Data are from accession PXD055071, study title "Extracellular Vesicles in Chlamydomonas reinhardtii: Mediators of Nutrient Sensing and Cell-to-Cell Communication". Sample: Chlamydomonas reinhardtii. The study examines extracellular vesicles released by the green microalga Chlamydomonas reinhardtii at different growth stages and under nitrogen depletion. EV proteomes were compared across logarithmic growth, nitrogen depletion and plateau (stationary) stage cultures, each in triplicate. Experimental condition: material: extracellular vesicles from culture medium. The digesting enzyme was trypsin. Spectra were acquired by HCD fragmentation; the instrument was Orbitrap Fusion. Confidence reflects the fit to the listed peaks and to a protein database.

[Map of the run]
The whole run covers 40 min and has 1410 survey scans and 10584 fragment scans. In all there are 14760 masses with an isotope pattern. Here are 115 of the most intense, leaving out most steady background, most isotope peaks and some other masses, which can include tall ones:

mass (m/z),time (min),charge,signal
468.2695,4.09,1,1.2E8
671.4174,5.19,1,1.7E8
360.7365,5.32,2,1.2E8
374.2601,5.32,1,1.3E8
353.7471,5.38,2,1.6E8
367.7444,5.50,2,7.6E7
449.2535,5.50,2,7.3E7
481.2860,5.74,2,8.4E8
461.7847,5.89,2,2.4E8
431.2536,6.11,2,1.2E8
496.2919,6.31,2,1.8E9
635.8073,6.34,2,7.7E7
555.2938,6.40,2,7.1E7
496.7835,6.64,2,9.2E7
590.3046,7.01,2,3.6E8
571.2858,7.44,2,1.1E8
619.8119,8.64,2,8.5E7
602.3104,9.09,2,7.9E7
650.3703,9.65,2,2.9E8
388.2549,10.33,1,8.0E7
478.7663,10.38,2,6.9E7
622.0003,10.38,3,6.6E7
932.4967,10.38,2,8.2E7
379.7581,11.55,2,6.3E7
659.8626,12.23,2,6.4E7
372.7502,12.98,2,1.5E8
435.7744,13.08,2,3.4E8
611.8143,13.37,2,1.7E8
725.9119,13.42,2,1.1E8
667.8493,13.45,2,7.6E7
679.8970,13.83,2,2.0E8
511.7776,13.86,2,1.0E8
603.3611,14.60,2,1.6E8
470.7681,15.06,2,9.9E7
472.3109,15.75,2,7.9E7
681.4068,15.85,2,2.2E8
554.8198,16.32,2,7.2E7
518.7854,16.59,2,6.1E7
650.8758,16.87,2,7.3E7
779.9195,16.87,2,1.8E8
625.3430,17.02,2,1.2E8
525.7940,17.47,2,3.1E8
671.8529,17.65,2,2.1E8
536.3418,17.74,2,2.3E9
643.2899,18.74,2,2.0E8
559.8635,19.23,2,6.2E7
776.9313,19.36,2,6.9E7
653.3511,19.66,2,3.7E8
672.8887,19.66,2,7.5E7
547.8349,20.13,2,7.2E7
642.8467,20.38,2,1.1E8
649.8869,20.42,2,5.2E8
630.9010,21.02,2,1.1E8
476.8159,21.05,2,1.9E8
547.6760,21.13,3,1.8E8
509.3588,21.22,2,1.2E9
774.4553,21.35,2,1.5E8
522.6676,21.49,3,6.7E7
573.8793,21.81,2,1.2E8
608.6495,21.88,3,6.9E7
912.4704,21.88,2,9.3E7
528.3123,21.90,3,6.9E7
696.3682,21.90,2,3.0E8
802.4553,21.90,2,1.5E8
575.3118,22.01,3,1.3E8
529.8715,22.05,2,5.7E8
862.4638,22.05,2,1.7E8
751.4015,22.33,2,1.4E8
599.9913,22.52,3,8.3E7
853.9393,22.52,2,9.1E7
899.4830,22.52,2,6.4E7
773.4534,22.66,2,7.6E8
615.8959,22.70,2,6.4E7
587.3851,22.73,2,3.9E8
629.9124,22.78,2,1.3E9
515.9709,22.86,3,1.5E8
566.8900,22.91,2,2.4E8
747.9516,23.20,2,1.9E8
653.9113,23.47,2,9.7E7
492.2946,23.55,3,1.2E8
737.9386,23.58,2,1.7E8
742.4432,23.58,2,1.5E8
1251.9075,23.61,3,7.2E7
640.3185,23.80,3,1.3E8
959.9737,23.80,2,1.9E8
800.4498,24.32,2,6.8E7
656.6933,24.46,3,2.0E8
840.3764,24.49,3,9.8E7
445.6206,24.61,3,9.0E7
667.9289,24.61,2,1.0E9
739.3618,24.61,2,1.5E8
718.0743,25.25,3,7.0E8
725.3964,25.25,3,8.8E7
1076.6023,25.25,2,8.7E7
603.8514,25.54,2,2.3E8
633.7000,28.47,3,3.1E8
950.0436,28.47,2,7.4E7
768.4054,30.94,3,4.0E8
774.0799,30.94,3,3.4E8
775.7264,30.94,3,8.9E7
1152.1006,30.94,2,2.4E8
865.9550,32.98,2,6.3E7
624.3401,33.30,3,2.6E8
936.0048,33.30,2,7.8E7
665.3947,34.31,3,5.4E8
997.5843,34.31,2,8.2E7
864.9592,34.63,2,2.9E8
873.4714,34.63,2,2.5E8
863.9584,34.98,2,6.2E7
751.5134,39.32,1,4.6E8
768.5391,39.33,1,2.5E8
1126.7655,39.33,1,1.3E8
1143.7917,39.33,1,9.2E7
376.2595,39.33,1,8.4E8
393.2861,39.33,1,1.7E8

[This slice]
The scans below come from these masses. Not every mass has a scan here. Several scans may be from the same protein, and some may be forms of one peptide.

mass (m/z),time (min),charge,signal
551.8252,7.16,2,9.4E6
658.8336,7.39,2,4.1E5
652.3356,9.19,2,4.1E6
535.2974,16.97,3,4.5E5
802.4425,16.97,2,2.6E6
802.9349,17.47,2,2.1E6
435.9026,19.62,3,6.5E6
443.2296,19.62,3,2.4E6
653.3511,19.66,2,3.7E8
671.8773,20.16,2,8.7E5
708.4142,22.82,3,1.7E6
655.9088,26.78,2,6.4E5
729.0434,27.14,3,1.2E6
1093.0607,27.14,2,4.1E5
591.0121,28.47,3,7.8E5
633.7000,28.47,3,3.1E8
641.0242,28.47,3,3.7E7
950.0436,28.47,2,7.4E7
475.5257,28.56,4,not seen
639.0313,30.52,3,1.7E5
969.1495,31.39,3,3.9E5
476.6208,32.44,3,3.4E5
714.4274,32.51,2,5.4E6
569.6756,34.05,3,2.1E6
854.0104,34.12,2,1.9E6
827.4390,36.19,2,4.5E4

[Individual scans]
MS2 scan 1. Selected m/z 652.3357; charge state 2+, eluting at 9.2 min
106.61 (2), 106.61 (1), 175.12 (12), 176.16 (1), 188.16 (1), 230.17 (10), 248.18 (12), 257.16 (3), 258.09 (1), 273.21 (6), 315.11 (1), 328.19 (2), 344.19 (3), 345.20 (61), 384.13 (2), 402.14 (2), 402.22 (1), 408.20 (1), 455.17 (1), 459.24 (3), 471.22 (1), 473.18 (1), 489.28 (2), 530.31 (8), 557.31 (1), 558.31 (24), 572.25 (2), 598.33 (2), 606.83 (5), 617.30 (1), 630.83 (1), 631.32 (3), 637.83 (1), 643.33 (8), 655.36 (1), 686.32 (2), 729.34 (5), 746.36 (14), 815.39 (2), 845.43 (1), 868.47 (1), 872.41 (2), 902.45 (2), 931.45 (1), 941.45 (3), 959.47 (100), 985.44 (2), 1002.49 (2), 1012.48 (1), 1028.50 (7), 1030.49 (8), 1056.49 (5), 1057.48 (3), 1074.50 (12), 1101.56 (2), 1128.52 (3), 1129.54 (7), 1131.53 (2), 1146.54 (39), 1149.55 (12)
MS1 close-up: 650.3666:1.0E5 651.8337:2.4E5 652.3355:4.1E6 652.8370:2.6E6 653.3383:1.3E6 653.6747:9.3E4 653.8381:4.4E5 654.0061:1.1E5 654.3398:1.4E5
Matched peaks: y1 (175.12); y5 (489.28); y7 (746.36); y8 (845.43); y9 (902.45); y10 (959.47); b1 (345.20); b2 (402.22); b3 (459.24); b4 (558.31); b5 (655.36); b6 (815.39); b7 (872.41); b9 (1030.49); y2-NH3 (257.16); y3-NH3 (328.19); y7-NH3 (729.34); b9-H2O (1012.48); a4 (530.31); a9 (1002.49); precursor-H2O++ (643.33); int. PC[+57.0215] (258.09); int. PC[+57.0215]G (315.11); int. PC[+57.0215]GS (402.14); int. PC[+57.0215]GSA (473.18); int. PC[+57.0215]GSAV (572.25); tag ion (230.17)
Call: [+229.1629]-DGGVPC[+57.0215]GSAVR
Chance of being right: 0.99
Competing matches: none found

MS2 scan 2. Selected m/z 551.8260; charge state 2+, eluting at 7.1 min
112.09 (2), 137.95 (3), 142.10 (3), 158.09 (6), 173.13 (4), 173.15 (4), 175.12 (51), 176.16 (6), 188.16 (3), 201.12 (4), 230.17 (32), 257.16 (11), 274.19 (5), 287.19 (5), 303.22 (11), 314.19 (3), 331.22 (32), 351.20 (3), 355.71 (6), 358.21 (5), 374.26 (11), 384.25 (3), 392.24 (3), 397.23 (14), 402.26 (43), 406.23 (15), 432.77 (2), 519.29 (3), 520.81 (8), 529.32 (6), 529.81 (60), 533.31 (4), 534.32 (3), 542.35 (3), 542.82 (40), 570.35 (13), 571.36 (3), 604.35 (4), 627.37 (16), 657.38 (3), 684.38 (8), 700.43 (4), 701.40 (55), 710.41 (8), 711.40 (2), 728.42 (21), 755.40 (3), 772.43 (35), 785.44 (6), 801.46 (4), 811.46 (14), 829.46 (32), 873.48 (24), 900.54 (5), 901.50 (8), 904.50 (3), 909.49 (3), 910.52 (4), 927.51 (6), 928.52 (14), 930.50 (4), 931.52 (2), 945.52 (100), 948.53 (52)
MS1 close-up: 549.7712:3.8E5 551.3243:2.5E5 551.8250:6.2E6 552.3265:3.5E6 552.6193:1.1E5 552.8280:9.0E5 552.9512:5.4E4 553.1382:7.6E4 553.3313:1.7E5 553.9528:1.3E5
Matched peaks: y1 (175.12); y2 (274.19); y5 (533.31); y7 (701.40); y7++ (351.20); y8 (772.43); b1 (331.22); b2 (402.26); b4 (570.35); b5 (627.37); b6 (728.42); b7 (829.46); y1-NH3 (158.09); y2-NH3 (257.16); y8-NH3 (755.40); b2-H2O (384.25); b6-H2O (710.41); b7-H2O (811.46); b8-H2O (910.52); a1 (303.22); a2 (374.26); a4 (542.35); precursor-H2O++ (542.82); int. TV-CO (173.13); int. TV (201.12); immonium R-NH3 (112.09); tag ion (230.17)
Call: [+229.1629]-TAPAGTTVR
Chance of being right: 0.99
Competing matches: none found

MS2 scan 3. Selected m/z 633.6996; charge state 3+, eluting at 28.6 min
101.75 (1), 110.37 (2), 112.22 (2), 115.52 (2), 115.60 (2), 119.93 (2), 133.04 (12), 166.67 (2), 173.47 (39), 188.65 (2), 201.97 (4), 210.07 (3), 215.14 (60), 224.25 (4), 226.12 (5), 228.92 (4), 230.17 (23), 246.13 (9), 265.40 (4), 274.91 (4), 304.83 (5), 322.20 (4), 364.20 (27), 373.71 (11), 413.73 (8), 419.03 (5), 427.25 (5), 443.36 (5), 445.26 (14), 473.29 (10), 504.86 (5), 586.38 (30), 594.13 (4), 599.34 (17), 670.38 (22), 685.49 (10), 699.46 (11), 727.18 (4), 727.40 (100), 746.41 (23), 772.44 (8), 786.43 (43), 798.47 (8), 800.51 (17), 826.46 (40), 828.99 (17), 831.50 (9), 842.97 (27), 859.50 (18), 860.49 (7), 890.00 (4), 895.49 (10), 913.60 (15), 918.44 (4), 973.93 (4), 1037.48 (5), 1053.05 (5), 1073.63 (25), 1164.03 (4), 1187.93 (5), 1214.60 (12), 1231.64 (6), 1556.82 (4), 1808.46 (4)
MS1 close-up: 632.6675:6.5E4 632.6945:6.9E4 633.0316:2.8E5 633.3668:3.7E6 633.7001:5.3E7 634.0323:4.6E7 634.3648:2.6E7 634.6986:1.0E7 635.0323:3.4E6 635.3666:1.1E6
Matched peaks: y2 (215.14); y4 (685.49); y5 (800.51); y6 (913.60); y7 (1073.63); b3 (445.26); b5 (599.34); b6 (670.38); b7 (727.40); b8 (826.46); b11 (1214.60); b12++ (786.43); b3-H2O (427.25); a8 (798.47); int. PGA (226.12); int. DK[+229.1629] (473.29); int. IDK[+229.1629] (586.38); int. IDK[+229.1629]L (699.46); int. C[+57.0215]IDK[+229.1629] (746.41); immonium C(cam) (133.04); tag ion (230.17)
Call: [+229.1629]-AGSPGAGVC[+57.0215]IDK[+229.1629]LPV
Chance of being right: 0.99
Competing matches: none found

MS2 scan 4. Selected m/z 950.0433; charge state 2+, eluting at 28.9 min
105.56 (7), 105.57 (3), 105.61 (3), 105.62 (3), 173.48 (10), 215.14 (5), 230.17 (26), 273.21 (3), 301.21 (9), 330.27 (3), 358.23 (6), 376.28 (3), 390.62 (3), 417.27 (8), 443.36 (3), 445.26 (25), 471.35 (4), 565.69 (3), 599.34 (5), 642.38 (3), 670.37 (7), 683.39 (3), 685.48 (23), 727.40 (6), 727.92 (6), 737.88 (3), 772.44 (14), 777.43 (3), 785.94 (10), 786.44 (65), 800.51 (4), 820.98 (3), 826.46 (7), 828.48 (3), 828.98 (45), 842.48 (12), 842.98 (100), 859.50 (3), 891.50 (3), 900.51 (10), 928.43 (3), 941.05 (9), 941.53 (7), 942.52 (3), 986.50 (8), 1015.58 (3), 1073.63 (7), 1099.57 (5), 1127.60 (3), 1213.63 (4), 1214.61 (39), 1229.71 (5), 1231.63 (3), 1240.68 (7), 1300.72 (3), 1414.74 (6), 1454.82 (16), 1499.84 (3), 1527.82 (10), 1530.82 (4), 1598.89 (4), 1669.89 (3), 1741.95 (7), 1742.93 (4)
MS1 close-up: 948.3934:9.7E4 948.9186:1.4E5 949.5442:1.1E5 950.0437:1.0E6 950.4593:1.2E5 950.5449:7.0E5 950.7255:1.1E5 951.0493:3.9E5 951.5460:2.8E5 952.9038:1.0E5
Same neutral mass as scan 3, at another charge and at about the same time. Shared peaks include that scan's b7, b8, b11, b12++, y2, y4, y5 and y7.
Matched peaks: y2 (215.14); y4 (685.48); y5 (800.51); y7 (1073.63); y9 (1229.71); y12 (1454.82); y12++ (727.92); y14 (1598.89); b1 (301.21); b2 (358.23); b3 (445.26); b5 (599.34); b6 (670.37); b7 (727.40); b8 (826.46); b9 (986.50); b10 (1099.57); b11 (1214.61); b12++ (786.44); b13++ (842.98); b14++ (891.50); y10-NH3++ (642.38); b12-H2O++ (777.43); a1 (273.21); a3 (417.27); precursor-H2O++ (941.05); precursor-NH3++ (941.53); int. K[+229.1629]L-CO (443.36); int. K[+229.1629]L (471.35); tag ion (230.17)
Call: [+229.1629]-AGSPGAGVC[+57.0215]IDK[+229.1629]LPV
Chance of being right: 0.99
Competing matches: none found

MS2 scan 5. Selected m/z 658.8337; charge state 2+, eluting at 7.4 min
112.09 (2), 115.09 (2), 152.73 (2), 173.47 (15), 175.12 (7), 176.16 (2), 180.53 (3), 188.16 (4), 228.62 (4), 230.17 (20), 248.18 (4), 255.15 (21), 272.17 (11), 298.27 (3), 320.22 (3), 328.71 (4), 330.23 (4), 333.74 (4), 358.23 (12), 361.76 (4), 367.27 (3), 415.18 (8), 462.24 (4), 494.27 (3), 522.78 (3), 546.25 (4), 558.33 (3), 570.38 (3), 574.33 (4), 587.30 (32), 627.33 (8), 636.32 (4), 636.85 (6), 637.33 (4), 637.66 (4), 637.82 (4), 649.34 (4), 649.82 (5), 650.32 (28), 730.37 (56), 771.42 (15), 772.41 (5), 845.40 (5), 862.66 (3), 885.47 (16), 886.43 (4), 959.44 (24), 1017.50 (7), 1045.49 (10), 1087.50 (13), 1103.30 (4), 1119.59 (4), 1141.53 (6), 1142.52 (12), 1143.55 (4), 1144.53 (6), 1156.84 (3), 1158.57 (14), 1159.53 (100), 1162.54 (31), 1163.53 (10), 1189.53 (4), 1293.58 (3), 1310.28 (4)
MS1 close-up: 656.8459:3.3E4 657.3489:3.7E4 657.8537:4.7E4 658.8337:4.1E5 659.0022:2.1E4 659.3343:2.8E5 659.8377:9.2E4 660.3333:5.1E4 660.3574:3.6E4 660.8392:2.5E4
Matched peaks: y1 (175.12); y2 (272.17); y4 (546.25); y6 (730.37); y7 (845.40); y8 (959.44); b1 (358.23); b3 (587.30); b5 (771.42); b6 (885.47); b7 (1045.49); y2-NH3 (255.15); y3-NH3 (415.18); a1 (330.23); a7 (1017.50); precursor-H2O++ (649.82); precursor-NH3++ (650.32); immonium R-NH3 (112.09); tag ion (230.17)
Call: [+229.1629]-QNDAINC[+57.0215]PR
Chance of being right: 0.99
Competing matches: none found

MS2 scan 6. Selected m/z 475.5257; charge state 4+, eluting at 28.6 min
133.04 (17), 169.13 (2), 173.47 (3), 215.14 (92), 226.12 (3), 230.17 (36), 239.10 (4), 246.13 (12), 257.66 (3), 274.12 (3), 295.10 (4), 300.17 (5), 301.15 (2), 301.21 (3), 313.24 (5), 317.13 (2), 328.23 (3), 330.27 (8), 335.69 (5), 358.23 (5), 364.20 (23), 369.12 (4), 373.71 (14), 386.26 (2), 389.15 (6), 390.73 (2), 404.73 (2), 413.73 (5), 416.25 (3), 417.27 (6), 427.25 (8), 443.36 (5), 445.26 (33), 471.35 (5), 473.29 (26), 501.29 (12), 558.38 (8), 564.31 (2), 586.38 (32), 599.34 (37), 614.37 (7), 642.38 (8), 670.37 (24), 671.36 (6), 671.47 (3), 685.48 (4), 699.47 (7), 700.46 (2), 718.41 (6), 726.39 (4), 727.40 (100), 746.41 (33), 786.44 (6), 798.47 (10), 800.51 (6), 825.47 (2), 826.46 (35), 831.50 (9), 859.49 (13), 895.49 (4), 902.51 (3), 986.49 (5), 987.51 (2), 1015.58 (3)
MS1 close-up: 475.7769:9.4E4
The same neutral mass as scan 4, in a different charge state and at about the same time. Recurring here: that scan's b6, b7, b8, b9, b12++, y2, y4 and y5.
Matched peaks: y2 (215.14); y3 (328.23); y4 (685.48); y5 (800.51); b1 (301.21); b2 (358.23); b3 (445.26); b5 (599.34); b6 (670.37); b7 (727.40); b8 (826.46); b9 (986.49); b12++ (786.44); b3-H2O (427.25); a3 (417.27); a6 (642.38); a8 (798.47); int. PGA (226.12); int. C[+57.0215]I-CO (246.13); int. C[+57.0215]I (274.12); int. GVC[+57.0215] (317.13); int. C[+57.0215]ID (389.15); int. K[+229.1629]L-CO (443.36); int. K[+229.1629]L (471.35); int. DK[+229.1629] (473.29); int. IDK[+229.1629] (586.38); int. C[+57.0215]IDK[+229.1629] (746.41); immonium C(cam) (133.04); tag ion (230.17)
Call: [+229.1629]-AGSPGAGVC[+57.0215]IDK[+229.1629]LPV
Chance of being right: 0.99
Competing matches: none found

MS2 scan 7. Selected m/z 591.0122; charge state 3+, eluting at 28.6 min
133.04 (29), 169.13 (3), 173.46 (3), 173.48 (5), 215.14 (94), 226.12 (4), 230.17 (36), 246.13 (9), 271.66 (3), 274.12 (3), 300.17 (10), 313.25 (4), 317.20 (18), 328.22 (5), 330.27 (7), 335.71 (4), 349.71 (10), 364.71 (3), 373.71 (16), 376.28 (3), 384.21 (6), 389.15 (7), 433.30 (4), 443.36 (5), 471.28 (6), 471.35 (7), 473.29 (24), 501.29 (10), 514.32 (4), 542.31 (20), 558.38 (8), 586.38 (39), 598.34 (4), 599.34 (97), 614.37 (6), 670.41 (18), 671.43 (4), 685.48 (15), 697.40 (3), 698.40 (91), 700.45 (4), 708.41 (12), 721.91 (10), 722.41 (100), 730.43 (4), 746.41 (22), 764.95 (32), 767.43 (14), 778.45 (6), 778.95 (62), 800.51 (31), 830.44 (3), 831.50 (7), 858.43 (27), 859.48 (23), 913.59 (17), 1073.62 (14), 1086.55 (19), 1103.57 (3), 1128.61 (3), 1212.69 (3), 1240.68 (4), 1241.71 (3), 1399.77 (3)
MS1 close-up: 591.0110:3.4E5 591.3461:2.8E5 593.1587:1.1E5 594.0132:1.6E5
Relative to scan 4, the neutral mass is about 128.06 Da lighter. The two peak together, so the shorter may have broken off the longer in the ion source. The peaks in common include that scan's y2, y4, y5 and y7. Shifted by that mass: scan 4's b3 to 317.20 (b1 here), b5 to 471.28 (b3 here), b6 to 542.31 (b4 here), b7 to 599.34 (b5 here), b8 to 698.40 (b6 here).
Matched peaks: y2 (215.14); y3 (328.22); y4 (685.48); y5 (800.51); y6 (913.59); y7 (1073.62); b1 (317.20); b3 (471.28); b4 (542.31); b5 (599.34); b6 (698.40); b7 (858.43); b9 (1086.55); b10++ (722.41); b11++ (778.95); y9-NH3 (1212.69); a4 (514.32); a6 (670.41); a7 (830.44); int. PGA (226.12); int. C[+57.0215]I-CO (246.13); int. C[+57.0215]I (274.12); int. C[+57.0215]ID (389.15); int. K[+229.1629]L-CO (443.36); int. K[+229.1629]L (471.35); int. DK[+229.1629] (473.29); int. IDK[+229.1629] (586.38); int. C[+57.0215]IDK[+229.1629] (746.41); immonium C(cam) (133.04); tag ion (230.17)
Call: [+229.1629]-SPGAGVC[+57.0215]IDK[+229.1629]LPV
Chance of being right: 0.99
Competing matches: none found

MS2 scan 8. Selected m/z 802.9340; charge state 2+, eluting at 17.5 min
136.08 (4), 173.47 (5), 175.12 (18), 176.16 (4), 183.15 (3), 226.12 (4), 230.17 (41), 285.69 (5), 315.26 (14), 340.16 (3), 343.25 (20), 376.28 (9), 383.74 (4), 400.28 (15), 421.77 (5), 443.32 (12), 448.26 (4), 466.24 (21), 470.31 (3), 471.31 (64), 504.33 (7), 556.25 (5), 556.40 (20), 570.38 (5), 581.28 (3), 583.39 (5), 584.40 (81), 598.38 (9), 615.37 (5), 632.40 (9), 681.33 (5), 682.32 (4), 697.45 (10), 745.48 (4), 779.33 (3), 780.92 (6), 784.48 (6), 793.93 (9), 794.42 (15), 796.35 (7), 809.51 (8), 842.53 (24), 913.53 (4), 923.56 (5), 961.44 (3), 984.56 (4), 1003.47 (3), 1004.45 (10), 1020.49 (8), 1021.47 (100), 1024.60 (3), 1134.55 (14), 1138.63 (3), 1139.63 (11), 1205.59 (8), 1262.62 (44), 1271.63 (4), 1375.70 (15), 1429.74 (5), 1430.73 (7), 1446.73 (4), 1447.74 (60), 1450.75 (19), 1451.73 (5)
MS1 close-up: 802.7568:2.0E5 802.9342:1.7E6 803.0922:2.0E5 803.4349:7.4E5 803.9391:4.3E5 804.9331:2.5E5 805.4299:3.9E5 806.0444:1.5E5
Matched peaks: y1 (175.12); y3 (466.24); y4 (581.28); y5 (682.32); y6 (796.35); y8 (1021.47); y9 (1134.55); y10 (1205.59); y11 (1262.62); b1 (343.25); b2 (400.28); b3 (471.31); b4 (584.40); b6 (809.51); b7 (923.56); b8 (1024.60); b9 (1139.63); b11 (1430.73); y6-NH3 (779.33); y8-H2O (1003.47); y8-NH3 (1004.45); a1 (315.26); a3 (443.32); a4 (556.40); precursor-H2O++ (793.93); precursor-NH3++ (794.42); int. PQ (226.12); int. PQN (340.16); immonium Y (136.08); tag ion (230.17)
Call: [+229.1629]-LGAIPQNTN[+0.9840]YQR
Chance of being right: 0.98
Competing matches: none found

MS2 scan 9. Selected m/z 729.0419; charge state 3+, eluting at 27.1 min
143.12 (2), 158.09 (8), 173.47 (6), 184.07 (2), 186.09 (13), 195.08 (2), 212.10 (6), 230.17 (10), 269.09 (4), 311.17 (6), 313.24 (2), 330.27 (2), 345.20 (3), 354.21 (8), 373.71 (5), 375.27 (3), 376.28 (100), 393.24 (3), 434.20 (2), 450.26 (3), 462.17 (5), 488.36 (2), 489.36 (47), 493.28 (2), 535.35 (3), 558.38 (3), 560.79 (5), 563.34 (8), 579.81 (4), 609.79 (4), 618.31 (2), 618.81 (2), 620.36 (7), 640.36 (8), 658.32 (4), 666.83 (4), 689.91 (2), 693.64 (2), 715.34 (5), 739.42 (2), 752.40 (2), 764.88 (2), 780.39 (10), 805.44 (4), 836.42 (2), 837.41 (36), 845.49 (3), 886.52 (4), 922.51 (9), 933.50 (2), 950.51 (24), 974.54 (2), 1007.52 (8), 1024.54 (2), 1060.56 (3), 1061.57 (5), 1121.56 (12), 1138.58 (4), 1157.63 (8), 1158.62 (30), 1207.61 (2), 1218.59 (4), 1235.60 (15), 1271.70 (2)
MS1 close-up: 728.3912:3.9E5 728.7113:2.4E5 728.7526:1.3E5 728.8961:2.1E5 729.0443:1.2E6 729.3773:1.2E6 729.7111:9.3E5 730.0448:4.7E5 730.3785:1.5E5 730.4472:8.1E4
Matched peaks: y1 (376.28); y2 (489.36); y3 (640.36); y4 (739.42); b1 (393.24); b2 (450.26); b3 (563.34); b4 (620.36); b5 (780.39); b6 (837.41); b7 (950.51); b8 (1007.52); b9 (1121.56); b10 (1235.60); y6-NH3 (933.50); b10-NH3 (1218.59); a3 (535.35); a5 (752.40); a7 (922.51); a10 (1207.61); int. NP (212.10); int. PNV (311.17); int. PNVC[+47.9847] (462.17); tag ion (230.17)
Call: [+229.1629]-YGLGC[+57.0215]GIGNNPNVC[+47.9847]LK[+229.1629]
Chance of being right: 0.90
Competing matches: none found

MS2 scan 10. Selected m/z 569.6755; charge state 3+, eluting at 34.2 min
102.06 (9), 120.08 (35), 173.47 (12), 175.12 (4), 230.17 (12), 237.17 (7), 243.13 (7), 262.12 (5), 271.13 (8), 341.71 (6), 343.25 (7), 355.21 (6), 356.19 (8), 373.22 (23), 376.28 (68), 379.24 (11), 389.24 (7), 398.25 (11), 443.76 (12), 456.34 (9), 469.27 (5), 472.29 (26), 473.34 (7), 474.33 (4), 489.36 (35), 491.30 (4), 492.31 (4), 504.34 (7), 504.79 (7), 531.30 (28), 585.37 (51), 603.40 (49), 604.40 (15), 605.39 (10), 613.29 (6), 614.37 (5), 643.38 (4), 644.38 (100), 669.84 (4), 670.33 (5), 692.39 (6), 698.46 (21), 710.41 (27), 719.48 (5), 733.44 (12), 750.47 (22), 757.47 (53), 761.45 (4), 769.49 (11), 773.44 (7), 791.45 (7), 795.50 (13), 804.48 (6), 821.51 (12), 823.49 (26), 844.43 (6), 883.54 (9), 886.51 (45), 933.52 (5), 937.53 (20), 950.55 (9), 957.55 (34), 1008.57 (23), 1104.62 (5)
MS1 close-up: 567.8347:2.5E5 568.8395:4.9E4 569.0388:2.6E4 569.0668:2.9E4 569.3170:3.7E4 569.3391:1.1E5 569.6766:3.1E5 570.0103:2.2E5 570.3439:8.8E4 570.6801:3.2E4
Matched peaks: y1 (376.28); y2 (489.36); y3 (603.40); y4 (750.47); y5 (821.51); y6 (950.55); b3 (531.30); b4 (644.38); b5 (757.47); b6 (886.51); b7 (957.55); b8 (1104.62); y4-NH3 (733.44); y5-NH3 (804.48); y6-NH3 (933.52); int. IE (243.13); int. FN (262.12); immonium E (102.06); immonium F (120.08); tag ion (230.17)
Call: [+229.1629]-ETALIEAFNLK[+229.1629]
Chance of being right: 0.99
Competing matches: none found

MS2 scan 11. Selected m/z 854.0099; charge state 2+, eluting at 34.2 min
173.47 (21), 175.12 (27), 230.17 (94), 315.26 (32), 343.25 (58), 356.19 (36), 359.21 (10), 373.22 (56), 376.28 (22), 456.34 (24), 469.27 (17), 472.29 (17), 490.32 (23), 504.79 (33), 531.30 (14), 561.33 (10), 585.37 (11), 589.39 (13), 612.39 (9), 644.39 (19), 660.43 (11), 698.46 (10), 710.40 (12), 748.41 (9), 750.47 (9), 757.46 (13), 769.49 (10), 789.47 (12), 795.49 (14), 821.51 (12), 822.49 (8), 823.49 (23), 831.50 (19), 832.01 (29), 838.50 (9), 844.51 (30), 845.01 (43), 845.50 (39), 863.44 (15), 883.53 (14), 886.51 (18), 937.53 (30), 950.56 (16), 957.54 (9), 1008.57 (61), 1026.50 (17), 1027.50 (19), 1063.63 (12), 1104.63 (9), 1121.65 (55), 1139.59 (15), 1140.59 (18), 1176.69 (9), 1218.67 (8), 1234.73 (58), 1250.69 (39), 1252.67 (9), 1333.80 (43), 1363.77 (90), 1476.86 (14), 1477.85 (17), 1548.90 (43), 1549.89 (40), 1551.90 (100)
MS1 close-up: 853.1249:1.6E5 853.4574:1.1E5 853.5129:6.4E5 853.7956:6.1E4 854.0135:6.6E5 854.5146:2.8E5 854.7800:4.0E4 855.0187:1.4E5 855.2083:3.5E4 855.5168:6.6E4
Same neutral mass as scan 10, in a different charge state and at about the same time. The peaks in common include that scan's b5, b6, b7, b8, y1, y4, y5 and y6.
Matched peaks: y1 (376.28); y4 (750.47); y5 (821.51); y6 (950.56); y7 (1063.63); b1 (359.21); b3 (531.30); b4 (644.39); b5 (757.46); b6 (886.51); b7 (957.54); b8 (1104.63); b9 (1218.67); precursor-H2O++ (845.01); precursor-NH3++ (845.50); tag ion (230.17)
Call: [+229.1629]-ETALIEAFNLK[+229.1629]
Chance of being right: 0.99
Competing matches: none found

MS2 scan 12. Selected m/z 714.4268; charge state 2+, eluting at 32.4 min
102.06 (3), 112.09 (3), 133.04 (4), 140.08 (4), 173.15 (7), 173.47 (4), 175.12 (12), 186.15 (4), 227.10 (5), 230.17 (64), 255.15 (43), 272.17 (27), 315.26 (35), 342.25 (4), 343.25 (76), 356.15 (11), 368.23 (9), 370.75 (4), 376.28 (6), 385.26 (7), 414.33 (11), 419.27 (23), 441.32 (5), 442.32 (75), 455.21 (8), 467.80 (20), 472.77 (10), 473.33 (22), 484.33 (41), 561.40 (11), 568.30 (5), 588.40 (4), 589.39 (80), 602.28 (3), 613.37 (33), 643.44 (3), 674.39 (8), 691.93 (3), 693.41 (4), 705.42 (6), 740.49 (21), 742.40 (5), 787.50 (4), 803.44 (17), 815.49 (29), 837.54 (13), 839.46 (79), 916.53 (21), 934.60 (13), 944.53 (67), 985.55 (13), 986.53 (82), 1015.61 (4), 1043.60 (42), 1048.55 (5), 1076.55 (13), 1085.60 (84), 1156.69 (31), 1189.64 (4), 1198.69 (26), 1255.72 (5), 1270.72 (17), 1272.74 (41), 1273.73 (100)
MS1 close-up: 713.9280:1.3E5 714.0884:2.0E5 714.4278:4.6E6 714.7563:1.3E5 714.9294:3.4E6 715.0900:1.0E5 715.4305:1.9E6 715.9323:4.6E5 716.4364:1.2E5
Matched peaks: y1 (175.12); y2 (272.17); y3 (385.26); y4 (484.33); y5 (613.37); y7 (839.46); y8 (986.53); y9 (1085.60); b1 (343.25); b2 (442.32); b3 (589.39); b5 (815.49); b6 (944.53); b7 (1043.60); b8 (1156.69); y2-NH3 (255.15); y3-NH3 (368.23); a1 (315.26); a2 (414.33); a3 (561.40); a7 (1015.61); precursor-H2O++ (705.42); int. PE (227.10); int. PEE (356.15); int. PEEV (455.21); int. PEEVL (568.30); immonium E (102.06); immonium R-NH3 (112.09); tag ion (230.17)
Call: [+229.1629]-LVFPEEVLPR
Chance of being right: 0.99
Competing matches: none found

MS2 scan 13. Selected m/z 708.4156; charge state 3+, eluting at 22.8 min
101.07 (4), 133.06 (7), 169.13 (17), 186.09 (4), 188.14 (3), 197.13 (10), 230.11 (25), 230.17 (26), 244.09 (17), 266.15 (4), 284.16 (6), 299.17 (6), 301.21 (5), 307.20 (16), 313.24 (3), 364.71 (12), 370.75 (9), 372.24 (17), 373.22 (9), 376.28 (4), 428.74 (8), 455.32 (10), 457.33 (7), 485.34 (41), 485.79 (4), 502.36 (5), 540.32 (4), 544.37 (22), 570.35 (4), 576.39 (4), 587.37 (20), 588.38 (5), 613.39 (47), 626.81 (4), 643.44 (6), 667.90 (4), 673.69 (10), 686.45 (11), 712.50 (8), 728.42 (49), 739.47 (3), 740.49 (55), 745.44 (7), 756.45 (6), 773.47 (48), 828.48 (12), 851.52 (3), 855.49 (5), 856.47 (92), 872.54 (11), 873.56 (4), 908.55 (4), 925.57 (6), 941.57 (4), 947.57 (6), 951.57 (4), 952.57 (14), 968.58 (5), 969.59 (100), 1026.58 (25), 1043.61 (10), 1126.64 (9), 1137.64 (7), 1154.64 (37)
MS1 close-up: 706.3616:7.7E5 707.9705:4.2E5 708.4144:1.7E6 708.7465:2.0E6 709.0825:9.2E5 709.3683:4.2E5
Matched peaks: y1 (133.06); y2 (230.11); y3 (587.37); y4 (686.45); y5 (773.47); y6 (872.54); y7 (969.59); b1 (301.21); b2 (372.24); b4 (613.39); b5 (728.42); b6 (856.47); b8 (1026.58); b9 (1154.64); b14++ (947.57); y3-NH3 (570.35); y5-NH3 (756.45); y7-NH3 (952.57); y8-H2O++ (540.32); y9-NH3 (1137.64); a3 (457.33); a6 (828.48); a9 (1126.64); int. PV-CO (169.13); int. GQ (186.09); int. PV (197.13); int. QD (244.09); int. PVS-H2O (266.15); int. PVS (284.16); int. QLG (299.17); int. K[+229.1629]P (455.32); int. SVK[+229.1629] (544.37); int. VSVK[+229.1629] (643.44); int. PVSVK[+229.1629] (740.49); immonium Q (101.07); tag ion (230.17)
Call: [+229.1629]-AALQDQLGQPVSVK[+229.1629]PN
Chance of being right: 0.99
Competing matches: none found

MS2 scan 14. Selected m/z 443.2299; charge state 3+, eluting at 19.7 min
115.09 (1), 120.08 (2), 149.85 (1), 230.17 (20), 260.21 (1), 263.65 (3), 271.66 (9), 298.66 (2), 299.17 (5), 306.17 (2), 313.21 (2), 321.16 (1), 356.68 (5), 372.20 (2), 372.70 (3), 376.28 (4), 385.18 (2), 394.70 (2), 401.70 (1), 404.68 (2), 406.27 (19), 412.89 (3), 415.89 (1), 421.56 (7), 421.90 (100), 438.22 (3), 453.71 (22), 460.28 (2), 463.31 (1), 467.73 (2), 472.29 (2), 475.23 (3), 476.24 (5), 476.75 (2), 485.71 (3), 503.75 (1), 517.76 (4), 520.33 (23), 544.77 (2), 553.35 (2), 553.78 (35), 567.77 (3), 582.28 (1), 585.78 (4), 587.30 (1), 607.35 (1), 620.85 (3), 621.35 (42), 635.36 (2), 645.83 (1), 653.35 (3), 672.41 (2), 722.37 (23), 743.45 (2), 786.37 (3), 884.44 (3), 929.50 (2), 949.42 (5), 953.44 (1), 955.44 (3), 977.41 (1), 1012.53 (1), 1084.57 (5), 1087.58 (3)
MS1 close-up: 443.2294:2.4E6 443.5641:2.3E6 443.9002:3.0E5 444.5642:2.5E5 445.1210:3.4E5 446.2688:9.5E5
Matched peaks: y1 (376.28); y2 (463.31); y3 (520.33); y6++ (476.24); y6-NH3++ (467.73); b2-CH4SO (460.28); precursor-CH4SO+++ (421.90); immonium F (120.08); tag ion (230.17)
Call: [+229.1629]-M[+15.9949]FFDGSK[+229.1629] + a sodium ion in place of a proton (+21.982 Da) (site open)
Chance of being right: 0.40
Competing matches: something else (confidence 0.60)

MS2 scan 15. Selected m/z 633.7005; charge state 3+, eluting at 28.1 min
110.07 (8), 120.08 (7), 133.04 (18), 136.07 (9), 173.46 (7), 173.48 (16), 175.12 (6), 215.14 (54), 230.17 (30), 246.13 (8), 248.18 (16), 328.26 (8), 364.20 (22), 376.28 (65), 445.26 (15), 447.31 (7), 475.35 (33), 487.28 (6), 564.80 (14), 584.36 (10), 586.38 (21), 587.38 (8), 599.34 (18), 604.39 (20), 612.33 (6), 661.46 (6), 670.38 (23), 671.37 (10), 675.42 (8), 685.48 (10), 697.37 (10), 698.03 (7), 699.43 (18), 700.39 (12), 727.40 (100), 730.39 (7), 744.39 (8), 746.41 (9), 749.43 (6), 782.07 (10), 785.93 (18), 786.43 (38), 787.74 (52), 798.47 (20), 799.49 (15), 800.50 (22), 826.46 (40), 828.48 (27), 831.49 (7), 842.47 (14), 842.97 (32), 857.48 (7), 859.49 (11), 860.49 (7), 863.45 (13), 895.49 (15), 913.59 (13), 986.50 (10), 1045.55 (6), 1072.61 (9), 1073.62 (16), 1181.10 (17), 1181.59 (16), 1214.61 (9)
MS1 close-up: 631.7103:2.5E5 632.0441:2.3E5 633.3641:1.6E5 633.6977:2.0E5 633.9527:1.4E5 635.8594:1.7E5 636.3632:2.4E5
The same precursor as scan 3. Recurring here: scan 3's b8, b11, b12++, y2, y4, y5, y6 and y7.
Matched peaks: y2 (215.14); y4 (685.48); y5 (800.50); y6 (913.59); y7 (1073.62); b3 (445.26); b5 (599.34); b6 (670.38); b7 (727.40); b8 (826.46); b9 (986.50); b11 (1214.61); b12++ (786.43); b13++ (842.97); int. C[+57.0215]IDK[+229.1629] (746.41); immonium C(cam) (133.04); tag ion (230.17)
Call: [+229.1629]-AGSPGAGVC[+57.0215]IDK[+229.1629]LPV
Chance of being right: 0.99
Competing matches: none found

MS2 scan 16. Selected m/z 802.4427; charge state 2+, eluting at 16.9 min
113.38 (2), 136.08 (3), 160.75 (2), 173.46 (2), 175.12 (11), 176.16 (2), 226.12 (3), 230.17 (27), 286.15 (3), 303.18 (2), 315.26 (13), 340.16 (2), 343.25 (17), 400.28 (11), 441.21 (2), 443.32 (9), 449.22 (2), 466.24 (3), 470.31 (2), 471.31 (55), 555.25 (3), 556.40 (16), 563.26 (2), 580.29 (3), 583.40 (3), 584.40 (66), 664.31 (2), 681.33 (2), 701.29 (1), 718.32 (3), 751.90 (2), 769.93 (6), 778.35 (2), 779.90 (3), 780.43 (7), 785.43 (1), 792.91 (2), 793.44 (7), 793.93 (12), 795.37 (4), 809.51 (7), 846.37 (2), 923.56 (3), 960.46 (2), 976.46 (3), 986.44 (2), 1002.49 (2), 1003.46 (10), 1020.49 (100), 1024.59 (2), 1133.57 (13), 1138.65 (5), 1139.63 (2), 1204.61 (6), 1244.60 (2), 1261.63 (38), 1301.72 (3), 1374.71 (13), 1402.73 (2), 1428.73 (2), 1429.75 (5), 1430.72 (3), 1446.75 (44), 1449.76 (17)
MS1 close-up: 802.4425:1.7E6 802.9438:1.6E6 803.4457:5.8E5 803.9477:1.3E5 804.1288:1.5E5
Compared with scan 8, the neutral mass is about 0.98 Da lighter. Recurring here: scan 8's b2, b3, b4, b6, b7, b8, y1 and y3. Moved by the same mass: scan 8's b9 to 1138.65, y4 to 580.29, y5 to 681.33, y6 to 795.37, y8 to 1020.49.
Matched peaks: y1 (175.12); y2 (303.18); y3 (466.24); y4 (580.29); y5 (681.33); y6 (795.37); y8 (1020.49); y9 (1133.57); y10 (1204.61); y11 (1261.63); b1 (343.25); b2 (400.28); b3 (471.31); b4 (584.40); b6 (809.51); b7 (923.56); b8 (1024.59); b9 (1138.65); b10 (1301.72); y2-NH3 (286.15); y3-NH3 (449.22); y4-NH3 (563.26); y5-NH3 (664.31); y6-NH3 (778.35); y8-NH3 (1003.46); y11-NH3 (1244.60); a1 (315.26); a3 (443.32); a4 (556.40); precursor-H2O++ (793.44); precursor-NH3++ (793.93); int. PQ (226.12); int. PQN (340.16); int. PQNT (441.21); int. PQNTN (555.25); int. PQNTNY (718.32); immonium Y (136.08); tag ion (230.17)
Call: [+229.1629]-LGAIPQNTNYQR
Chance of being right: 0.99
Competing matches: none found

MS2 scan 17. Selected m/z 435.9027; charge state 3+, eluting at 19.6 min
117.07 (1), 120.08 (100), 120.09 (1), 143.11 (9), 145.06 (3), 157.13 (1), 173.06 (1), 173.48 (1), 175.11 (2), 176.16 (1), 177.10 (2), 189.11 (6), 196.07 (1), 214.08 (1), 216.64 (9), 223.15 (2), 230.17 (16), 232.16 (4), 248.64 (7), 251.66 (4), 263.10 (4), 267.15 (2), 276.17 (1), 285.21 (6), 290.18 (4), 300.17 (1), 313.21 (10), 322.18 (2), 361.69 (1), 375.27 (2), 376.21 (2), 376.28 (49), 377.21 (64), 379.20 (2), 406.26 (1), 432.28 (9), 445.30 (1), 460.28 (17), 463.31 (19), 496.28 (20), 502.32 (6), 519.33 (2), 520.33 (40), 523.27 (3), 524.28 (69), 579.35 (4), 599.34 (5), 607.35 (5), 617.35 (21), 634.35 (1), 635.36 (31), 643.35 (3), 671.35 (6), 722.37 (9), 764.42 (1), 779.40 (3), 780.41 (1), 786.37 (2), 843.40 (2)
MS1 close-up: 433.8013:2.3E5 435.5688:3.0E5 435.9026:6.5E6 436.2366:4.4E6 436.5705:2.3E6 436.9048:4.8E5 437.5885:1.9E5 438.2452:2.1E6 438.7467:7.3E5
Matched peaks: y1 (376.28); y2 (463.31); y2++ (232.16); y3 (520.33); y4 (635.36); b1 (377.21); b2 (524.28); b3 (671.35); b4 (786.37); b5 (843.40); y2-H2O (445.30); y2-H2O++ (223.15); y3-H2O (502.32); y3-H2O++ (251.66); y4-H2O (617.35); y5-H2O (764.42); b2-CH4SO (460.28); b3-CH4SO (607.35); b4-CH4SO (722.37); b5-CH4SO (779.40); a2 (496.28); a3 (643.35); int. GS-CO (117.07); int. GS (145.06); int. DG (173.06); int. FD (263.10); immonium F (120.08); tag ion (230.17)
Call: [+229.1629]-M[+15.9949]FFDGSK[+229.1629]
Chance of being right: 0.99
Competing matches: none found

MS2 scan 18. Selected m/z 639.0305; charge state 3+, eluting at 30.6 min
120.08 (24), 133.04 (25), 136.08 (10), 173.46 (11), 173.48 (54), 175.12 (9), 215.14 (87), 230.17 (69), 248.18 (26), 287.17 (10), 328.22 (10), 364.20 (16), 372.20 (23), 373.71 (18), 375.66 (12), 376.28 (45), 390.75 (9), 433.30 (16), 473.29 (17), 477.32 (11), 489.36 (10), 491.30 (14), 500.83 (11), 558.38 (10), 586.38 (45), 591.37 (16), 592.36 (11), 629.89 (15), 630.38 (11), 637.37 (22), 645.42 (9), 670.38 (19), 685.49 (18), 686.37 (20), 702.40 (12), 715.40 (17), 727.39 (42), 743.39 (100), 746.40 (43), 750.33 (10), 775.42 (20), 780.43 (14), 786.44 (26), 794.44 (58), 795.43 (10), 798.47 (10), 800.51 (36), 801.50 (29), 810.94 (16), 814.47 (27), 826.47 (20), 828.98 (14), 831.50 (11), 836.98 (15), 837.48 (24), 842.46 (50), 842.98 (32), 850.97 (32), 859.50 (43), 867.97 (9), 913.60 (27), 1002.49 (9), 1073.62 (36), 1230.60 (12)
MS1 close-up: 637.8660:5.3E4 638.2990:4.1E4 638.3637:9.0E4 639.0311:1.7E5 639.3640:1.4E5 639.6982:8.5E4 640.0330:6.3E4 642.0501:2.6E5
Against scan 15, this peptide measures about 15.99 Da heavier. Shared peaks include that scan's y2, y4, y5, y6 and y7. Shifted by that mass: scan 15's b6 to 686.37, b7 to 743.39, b8 to 842.46, b9 to 1002.49, b11 to 1230.60.
Matched peaks: y2 (215.14); y3 (328.22); y4 (685.49); y5 (800.51); y6 (913.60); y7 (1073.62); b6 (686.37); b7 (743.39); b8 (842.46); b9 (1002.49); b11 (1230.60); b12++ (794.44); b13++ (850.97); y11-H2O++ (670.38); y12-NH3++ (727.39); a8 (814.47); int. IDK[+229.1629] (586.38); int. C[+57.0215]IDK[+229.1629] (746.40); immonium C(cam) (133.04); tag ion (230.17)
Call: [+229.1629]-AGSP[+15.9949]GAGVC[+57.0215]IDK[+229.1629]LPV
Chance of being right: 0.65
Competing matches: something else (confidence 0.35)

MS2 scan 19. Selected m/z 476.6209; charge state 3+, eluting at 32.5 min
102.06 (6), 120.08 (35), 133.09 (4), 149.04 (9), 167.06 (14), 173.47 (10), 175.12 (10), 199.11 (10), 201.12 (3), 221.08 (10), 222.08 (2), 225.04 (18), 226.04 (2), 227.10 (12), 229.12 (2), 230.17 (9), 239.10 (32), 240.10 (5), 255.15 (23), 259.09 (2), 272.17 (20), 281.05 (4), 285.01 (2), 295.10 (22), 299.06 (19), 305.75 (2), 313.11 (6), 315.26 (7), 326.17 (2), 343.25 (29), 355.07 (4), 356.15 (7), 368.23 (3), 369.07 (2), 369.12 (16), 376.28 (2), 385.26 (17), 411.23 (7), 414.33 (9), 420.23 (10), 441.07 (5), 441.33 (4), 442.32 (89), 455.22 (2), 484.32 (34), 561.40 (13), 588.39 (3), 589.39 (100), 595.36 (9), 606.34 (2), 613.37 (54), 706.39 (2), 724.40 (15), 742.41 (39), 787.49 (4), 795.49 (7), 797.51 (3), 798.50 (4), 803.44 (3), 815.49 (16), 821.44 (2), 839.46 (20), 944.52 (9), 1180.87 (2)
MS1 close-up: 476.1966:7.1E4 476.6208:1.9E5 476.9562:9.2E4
Same neutral mass as scan 12, in a different charge state and at about the same time. Recurring here: that scan's b5, b6, y1, y2, y3, y4, y5 and y7.
Matched peaks: y1 (175.12); y2 (272.17); y3 (385.26); y4 (484.32); y5 (613.37); y6 (742.41); y7 (839.46); y7++ (420.23); b1 (343.25); b2 (442.32); b3 (589.39); b5 (815.49); b6 (944.52); y2-NH3 (255.15); y3-NH3 (368.23); y5-H2O (595.36); y6-H2O (724.40); y7-H2O++ (411.23); a1 (315.26); a2 (414.33); a3 (561.40); a5 (787.49); int. PE-CO (199.11); int. EV-CO (201.12); int. PE (227.10); int. EV (229.12); int. EE (259.09); int. PEE (356.15); int. PEEV (455.22); immonium E (102.06); immonium F (120.08); tag ion (230.17)
Call: [+229.1629]-LVFPEEVLPR
Chance of being right: 0.99
Competing matches: none found

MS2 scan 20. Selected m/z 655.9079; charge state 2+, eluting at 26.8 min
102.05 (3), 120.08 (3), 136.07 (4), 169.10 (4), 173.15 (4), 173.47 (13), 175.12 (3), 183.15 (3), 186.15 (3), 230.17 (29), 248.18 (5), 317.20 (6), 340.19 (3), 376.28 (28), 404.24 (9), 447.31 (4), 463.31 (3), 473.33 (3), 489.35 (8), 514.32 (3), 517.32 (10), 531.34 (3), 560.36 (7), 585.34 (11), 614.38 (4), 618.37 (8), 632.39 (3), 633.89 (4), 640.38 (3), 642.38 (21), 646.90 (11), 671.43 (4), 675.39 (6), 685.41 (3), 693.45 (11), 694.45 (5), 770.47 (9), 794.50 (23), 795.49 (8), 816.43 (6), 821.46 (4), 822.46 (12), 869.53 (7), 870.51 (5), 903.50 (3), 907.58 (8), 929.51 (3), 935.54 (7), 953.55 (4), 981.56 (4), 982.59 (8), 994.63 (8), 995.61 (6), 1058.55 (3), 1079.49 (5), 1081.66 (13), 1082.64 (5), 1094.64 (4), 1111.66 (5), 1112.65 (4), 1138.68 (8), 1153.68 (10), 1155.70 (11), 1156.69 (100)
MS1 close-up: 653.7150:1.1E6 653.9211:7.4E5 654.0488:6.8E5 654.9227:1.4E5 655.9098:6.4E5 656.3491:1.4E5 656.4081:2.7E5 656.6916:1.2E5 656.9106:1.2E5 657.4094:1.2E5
Matched peaks: y1 (376.28); y4 (693.45); y5 (794.50); y6 (907.58); y7 (994.63); b1 (317.20); b2 (404.24); b3 (517.32); b4 (618.37); b5 (675.39); b6 (822.46); b7 (935.54); precursor-H2O++ (646.90); immonium F (120.08); tag ion (230.17)
Call: [+229.1629]-SSITGFLK[+229.1629]
Chance of being right: 0.99
Competing matches: none found

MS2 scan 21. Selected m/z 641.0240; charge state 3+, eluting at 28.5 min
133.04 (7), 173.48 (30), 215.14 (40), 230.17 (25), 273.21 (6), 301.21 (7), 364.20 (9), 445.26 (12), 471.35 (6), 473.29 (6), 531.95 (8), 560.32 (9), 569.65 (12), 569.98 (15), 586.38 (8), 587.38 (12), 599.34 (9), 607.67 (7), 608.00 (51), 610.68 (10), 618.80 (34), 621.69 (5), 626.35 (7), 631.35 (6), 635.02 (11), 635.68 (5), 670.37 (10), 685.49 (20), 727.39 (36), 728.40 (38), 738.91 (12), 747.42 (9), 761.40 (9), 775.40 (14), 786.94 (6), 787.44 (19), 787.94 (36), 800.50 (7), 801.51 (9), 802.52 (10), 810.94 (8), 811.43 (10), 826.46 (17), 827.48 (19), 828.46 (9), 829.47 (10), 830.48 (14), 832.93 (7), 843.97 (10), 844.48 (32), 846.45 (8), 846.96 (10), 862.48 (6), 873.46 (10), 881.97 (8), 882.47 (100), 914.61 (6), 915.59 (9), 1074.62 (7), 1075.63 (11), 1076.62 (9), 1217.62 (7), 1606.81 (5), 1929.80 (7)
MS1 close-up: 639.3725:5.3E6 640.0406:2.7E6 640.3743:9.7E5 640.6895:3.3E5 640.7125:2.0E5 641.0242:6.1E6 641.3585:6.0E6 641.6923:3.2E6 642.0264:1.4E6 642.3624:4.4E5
Relative to scan 15, the neutral mass is about 21.97 Da heavier. Shared peaks include that scan's b3, b5, b6, b7, b8, y2 and y4.
Matched peaks: y2 (215.14); y4 (685.49); y9++ (626.35); y12++ (738.91); y14++ (810.94); b1 (301.21); b3 (445.26); b5 (599.34); b6 (670.37); b7 (727.39); b8 (826.46); a1 (273.21); precursor-H2O+++ (635.02); immonium C(cam) (133.04); tag ion (230.17); y14++ isotope (811.43)
Call: [+229.1629]-AGSPGAGVC[+57.0215]IDK[+229.1629]LPV and a sodium ion in place of a proton (+21.982 Da), position not fixed by the fragments
Chance of being right: 0.90
Competing matches: none found

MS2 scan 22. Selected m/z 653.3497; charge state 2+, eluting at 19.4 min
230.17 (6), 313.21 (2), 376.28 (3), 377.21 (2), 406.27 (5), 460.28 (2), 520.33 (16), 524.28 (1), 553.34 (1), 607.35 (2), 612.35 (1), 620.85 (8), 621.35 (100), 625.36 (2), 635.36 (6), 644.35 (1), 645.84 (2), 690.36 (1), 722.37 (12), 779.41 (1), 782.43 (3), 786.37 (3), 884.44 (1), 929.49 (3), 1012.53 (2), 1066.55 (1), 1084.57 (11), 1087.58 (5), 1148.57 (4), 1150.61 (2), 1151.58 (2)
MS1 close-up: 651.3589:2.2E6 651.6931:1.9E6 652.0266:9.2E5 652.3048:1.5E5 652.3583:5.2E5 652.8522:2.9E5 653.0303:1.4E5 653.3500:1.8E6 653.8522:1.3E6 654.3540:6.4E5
The same neutral mass as scan 17, in a different charge state and at about the same time. The peaks in common include scan 17's b1, b2, b4, y1, y3 and y4.
Matched peaks: y1 (376.28); y3 (520.33); y4 (635.36); y5 (782.43); y6 (929.49); b1 (377.21); b2 (524.28); b4 (786.37); b2-CH4SO (460.28); b3-CH4SO (607.35); b4-CH4SO (722.37); precursor-CH4SO++ (621.35); precursor-H2O++ (644.35); tag ion (230.17)
Call: [+229.1629]-M[+15.9949]FFDGSK[+229.1629]
Chance of being right: 0.99
Competing matches: none found

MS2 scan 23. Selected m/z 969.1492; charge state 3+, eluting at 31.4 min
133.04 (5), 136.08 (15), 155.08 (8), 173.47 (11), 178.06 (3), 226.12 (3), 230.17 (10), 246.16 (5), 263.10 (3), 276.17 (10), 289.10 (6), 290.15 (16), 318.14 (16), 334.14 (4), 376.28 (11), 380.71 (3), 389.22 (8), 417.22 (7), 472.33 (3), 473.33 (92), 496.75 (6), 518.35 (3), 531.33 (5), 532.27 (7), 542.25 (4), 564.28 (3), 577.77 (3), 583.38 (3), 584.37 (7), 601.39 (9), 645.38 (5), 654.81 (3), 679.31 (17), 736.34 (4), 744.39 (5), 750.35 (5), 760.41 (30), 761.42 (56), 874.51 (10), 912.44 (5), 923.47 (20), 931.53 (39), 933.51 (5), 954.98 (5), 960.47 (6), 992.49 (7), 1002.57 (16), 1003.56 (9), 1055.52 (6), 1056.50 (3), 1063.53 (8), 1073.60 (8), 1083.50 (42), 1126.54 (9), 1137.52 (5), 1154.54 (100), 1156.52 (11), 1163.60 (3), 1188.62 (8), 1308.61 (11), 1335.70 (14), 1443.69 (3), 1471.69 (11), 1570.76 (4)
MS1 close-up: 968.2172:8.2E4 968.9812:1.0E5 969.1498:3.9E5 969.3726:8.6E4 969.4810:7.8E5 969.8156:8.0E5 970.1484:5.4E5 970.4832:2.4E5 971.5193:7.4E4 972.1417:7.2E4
Matched peaks: y1 (376.28); y2 (473.33); y3 (601.39); y4 (761.42); y5 (874.51); y6 (931.53); y7 (1002.57); y8 (1073.60); y9 (1188.62); y10 (1335.70); b3 (531.33); b4 (645.38); b5 (760.41); b6 (923.47); b7 (1083.50); b8 (1154.54); b10 (1308.61); b11 (1471.69); b12 (1570.76); y3-H2O (583.38); y3-NH3 (584.37); y4-NH3 (744.39); b8-NH3 (1137.52); a8 (1126.54); int. PG (155.08); int. QP (226.12); int. FD (263.10); int. C[+57.0215]Q (289.10); int. PGY (318.14); int. FDA (334.14); int. PGYVF (564.28); int. PGYVFD (679.31); immonium C(cam) (133.04); immonium Y (136.08); tag ion (230.17)
Call: [+229.1629]-TSLNN[+0.9840]YC[+57.0215]APGYVFDAAGIC[+57.0215]QPK[+229.1629]
Chance of being right: 0.98
Competing matches: none found

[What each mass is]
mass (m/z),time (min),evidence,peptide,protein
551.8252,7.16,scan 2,[+229.1629]-TAPAGTTVR,gp2
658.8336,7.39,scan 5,[+229.1629]-QNDAINC[+57.0215]PR,gp2
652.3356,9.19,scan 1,[+229.1629]-DGGVPC[+57.0215]GSAVR,gp2
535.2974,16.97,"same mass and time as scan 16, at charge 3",[+229.1629]-LGAIPQNTNYQR,gp2
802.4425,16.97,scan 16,[+229.1629]-LGAIPQNTNYQR,gp2
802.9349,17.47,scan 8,[+229.1629]-LGAIPQNTN[+0.9840]YQR,gp2
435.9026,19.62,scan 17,[+229.1629]-M[+15.9949]FFDGSK[+229.1629],gp2
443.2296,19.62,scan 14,[+229.1629]-M[+15.9949]FFDGSK[+229.1629] with a sodium ion in place of a proton (+21.982 Da) (unlocalised) (only a guess),"gp2, if the peptide is right"
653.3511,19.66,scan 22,[+229.1629]-M[+15.9949]FFDGSK[+229.1629],gp2
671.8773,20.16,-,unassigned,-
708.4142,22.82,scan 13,[+229.1629]-AALQDQLGQPVSVK[+229.1629]PN,gp2
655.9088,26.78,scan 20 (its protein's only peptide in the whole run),[+229.1629]-SSITGFLK[+229.1629],Cyanobacterial aminoacyl-tRNA synthetase CAAD domain-containing protein (A8JHG4) (rests on one peptide)
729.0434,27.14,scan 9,[+229.1629]-YGLGC[+57.0215]GIGNNPNVC[+47.9847]LK[+229.1629],gp2
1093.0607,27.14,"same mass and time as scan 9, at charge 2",[+229.1629]-YGLGC[+57.0215]GIGNNPNVC[+47.9847]LK[+229.1629],gp2
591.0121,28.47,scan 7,[+229.1629]-SPGAGVC[+57.0215]IDK[+229.1629]LPV,gp2
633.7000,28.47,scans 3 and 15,[+229.1629]-AGSPGAGVC[+57.0215]IDK[+229.1629]LPV,gp2
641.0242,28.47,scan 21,[+229.1629]-AGSPGAGVC[+57.0215]IDK[+229.1629]LPV with a sodium ion in place of a proton (+21.982 Da) (unlocalised),gp2
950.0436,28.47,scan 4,[+229.1629]-AGSPGAGVC[+57.0215]IDK[+229.1629]LPV,gp2
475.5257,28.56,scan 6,[+229.1629]-AGSPGAGVC[+57.0215]IDK[+229.1629]LPV,gp2
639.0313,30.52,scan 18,[+229.1629]-AGSP[+15.9949]GAGVC[+57.0215]IDK[+229.1629]LPV (uncertain),"gp2, if the peptide is right"
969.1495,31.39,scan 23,[+229.1629]-TSLNN[+0.9840]YC[+57.0215]APGYVFDAAGIC[+57.0215]QPK[+229.1629],gp2
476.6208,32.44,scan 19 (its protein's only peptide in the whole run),[+229.1629]-LVFPEEVLPR,psbD (rests on one peptide)
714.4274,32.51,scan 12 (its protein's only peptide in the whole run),[+229.1629]-LVFPEEVLPR,psbD (rests on one peptide)
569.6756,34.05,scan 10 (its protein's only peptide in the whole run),[+229.1629]-ETALIEAFNLK[+229.1629],Uncharacterized protein (A8ITN7) (rests on one peptide)
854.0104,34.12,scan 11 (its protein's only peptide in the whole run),[+229.1629]-ETALIEAFNLK[+229.1629],Uncharacterized protein (A8ITN7) (rests on one peptide)
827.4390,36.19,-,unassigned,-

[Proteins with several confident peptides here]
- Scans 1, 2, 3, 4, 5, 6, 7, 8, 9, 13, 15, 16, 17, 21, 22 and 23: 10 peptides of Cell wall glycoprotein GP2 (gp2, A1KR25). These scans cover residues 178-199, 372-387, 412-418, 545-556, 832-840, 906-916, 1062-1070, 1103-1118 and 1212-1226 of its 1226 residues. Scans 14 and 18 may belong here too.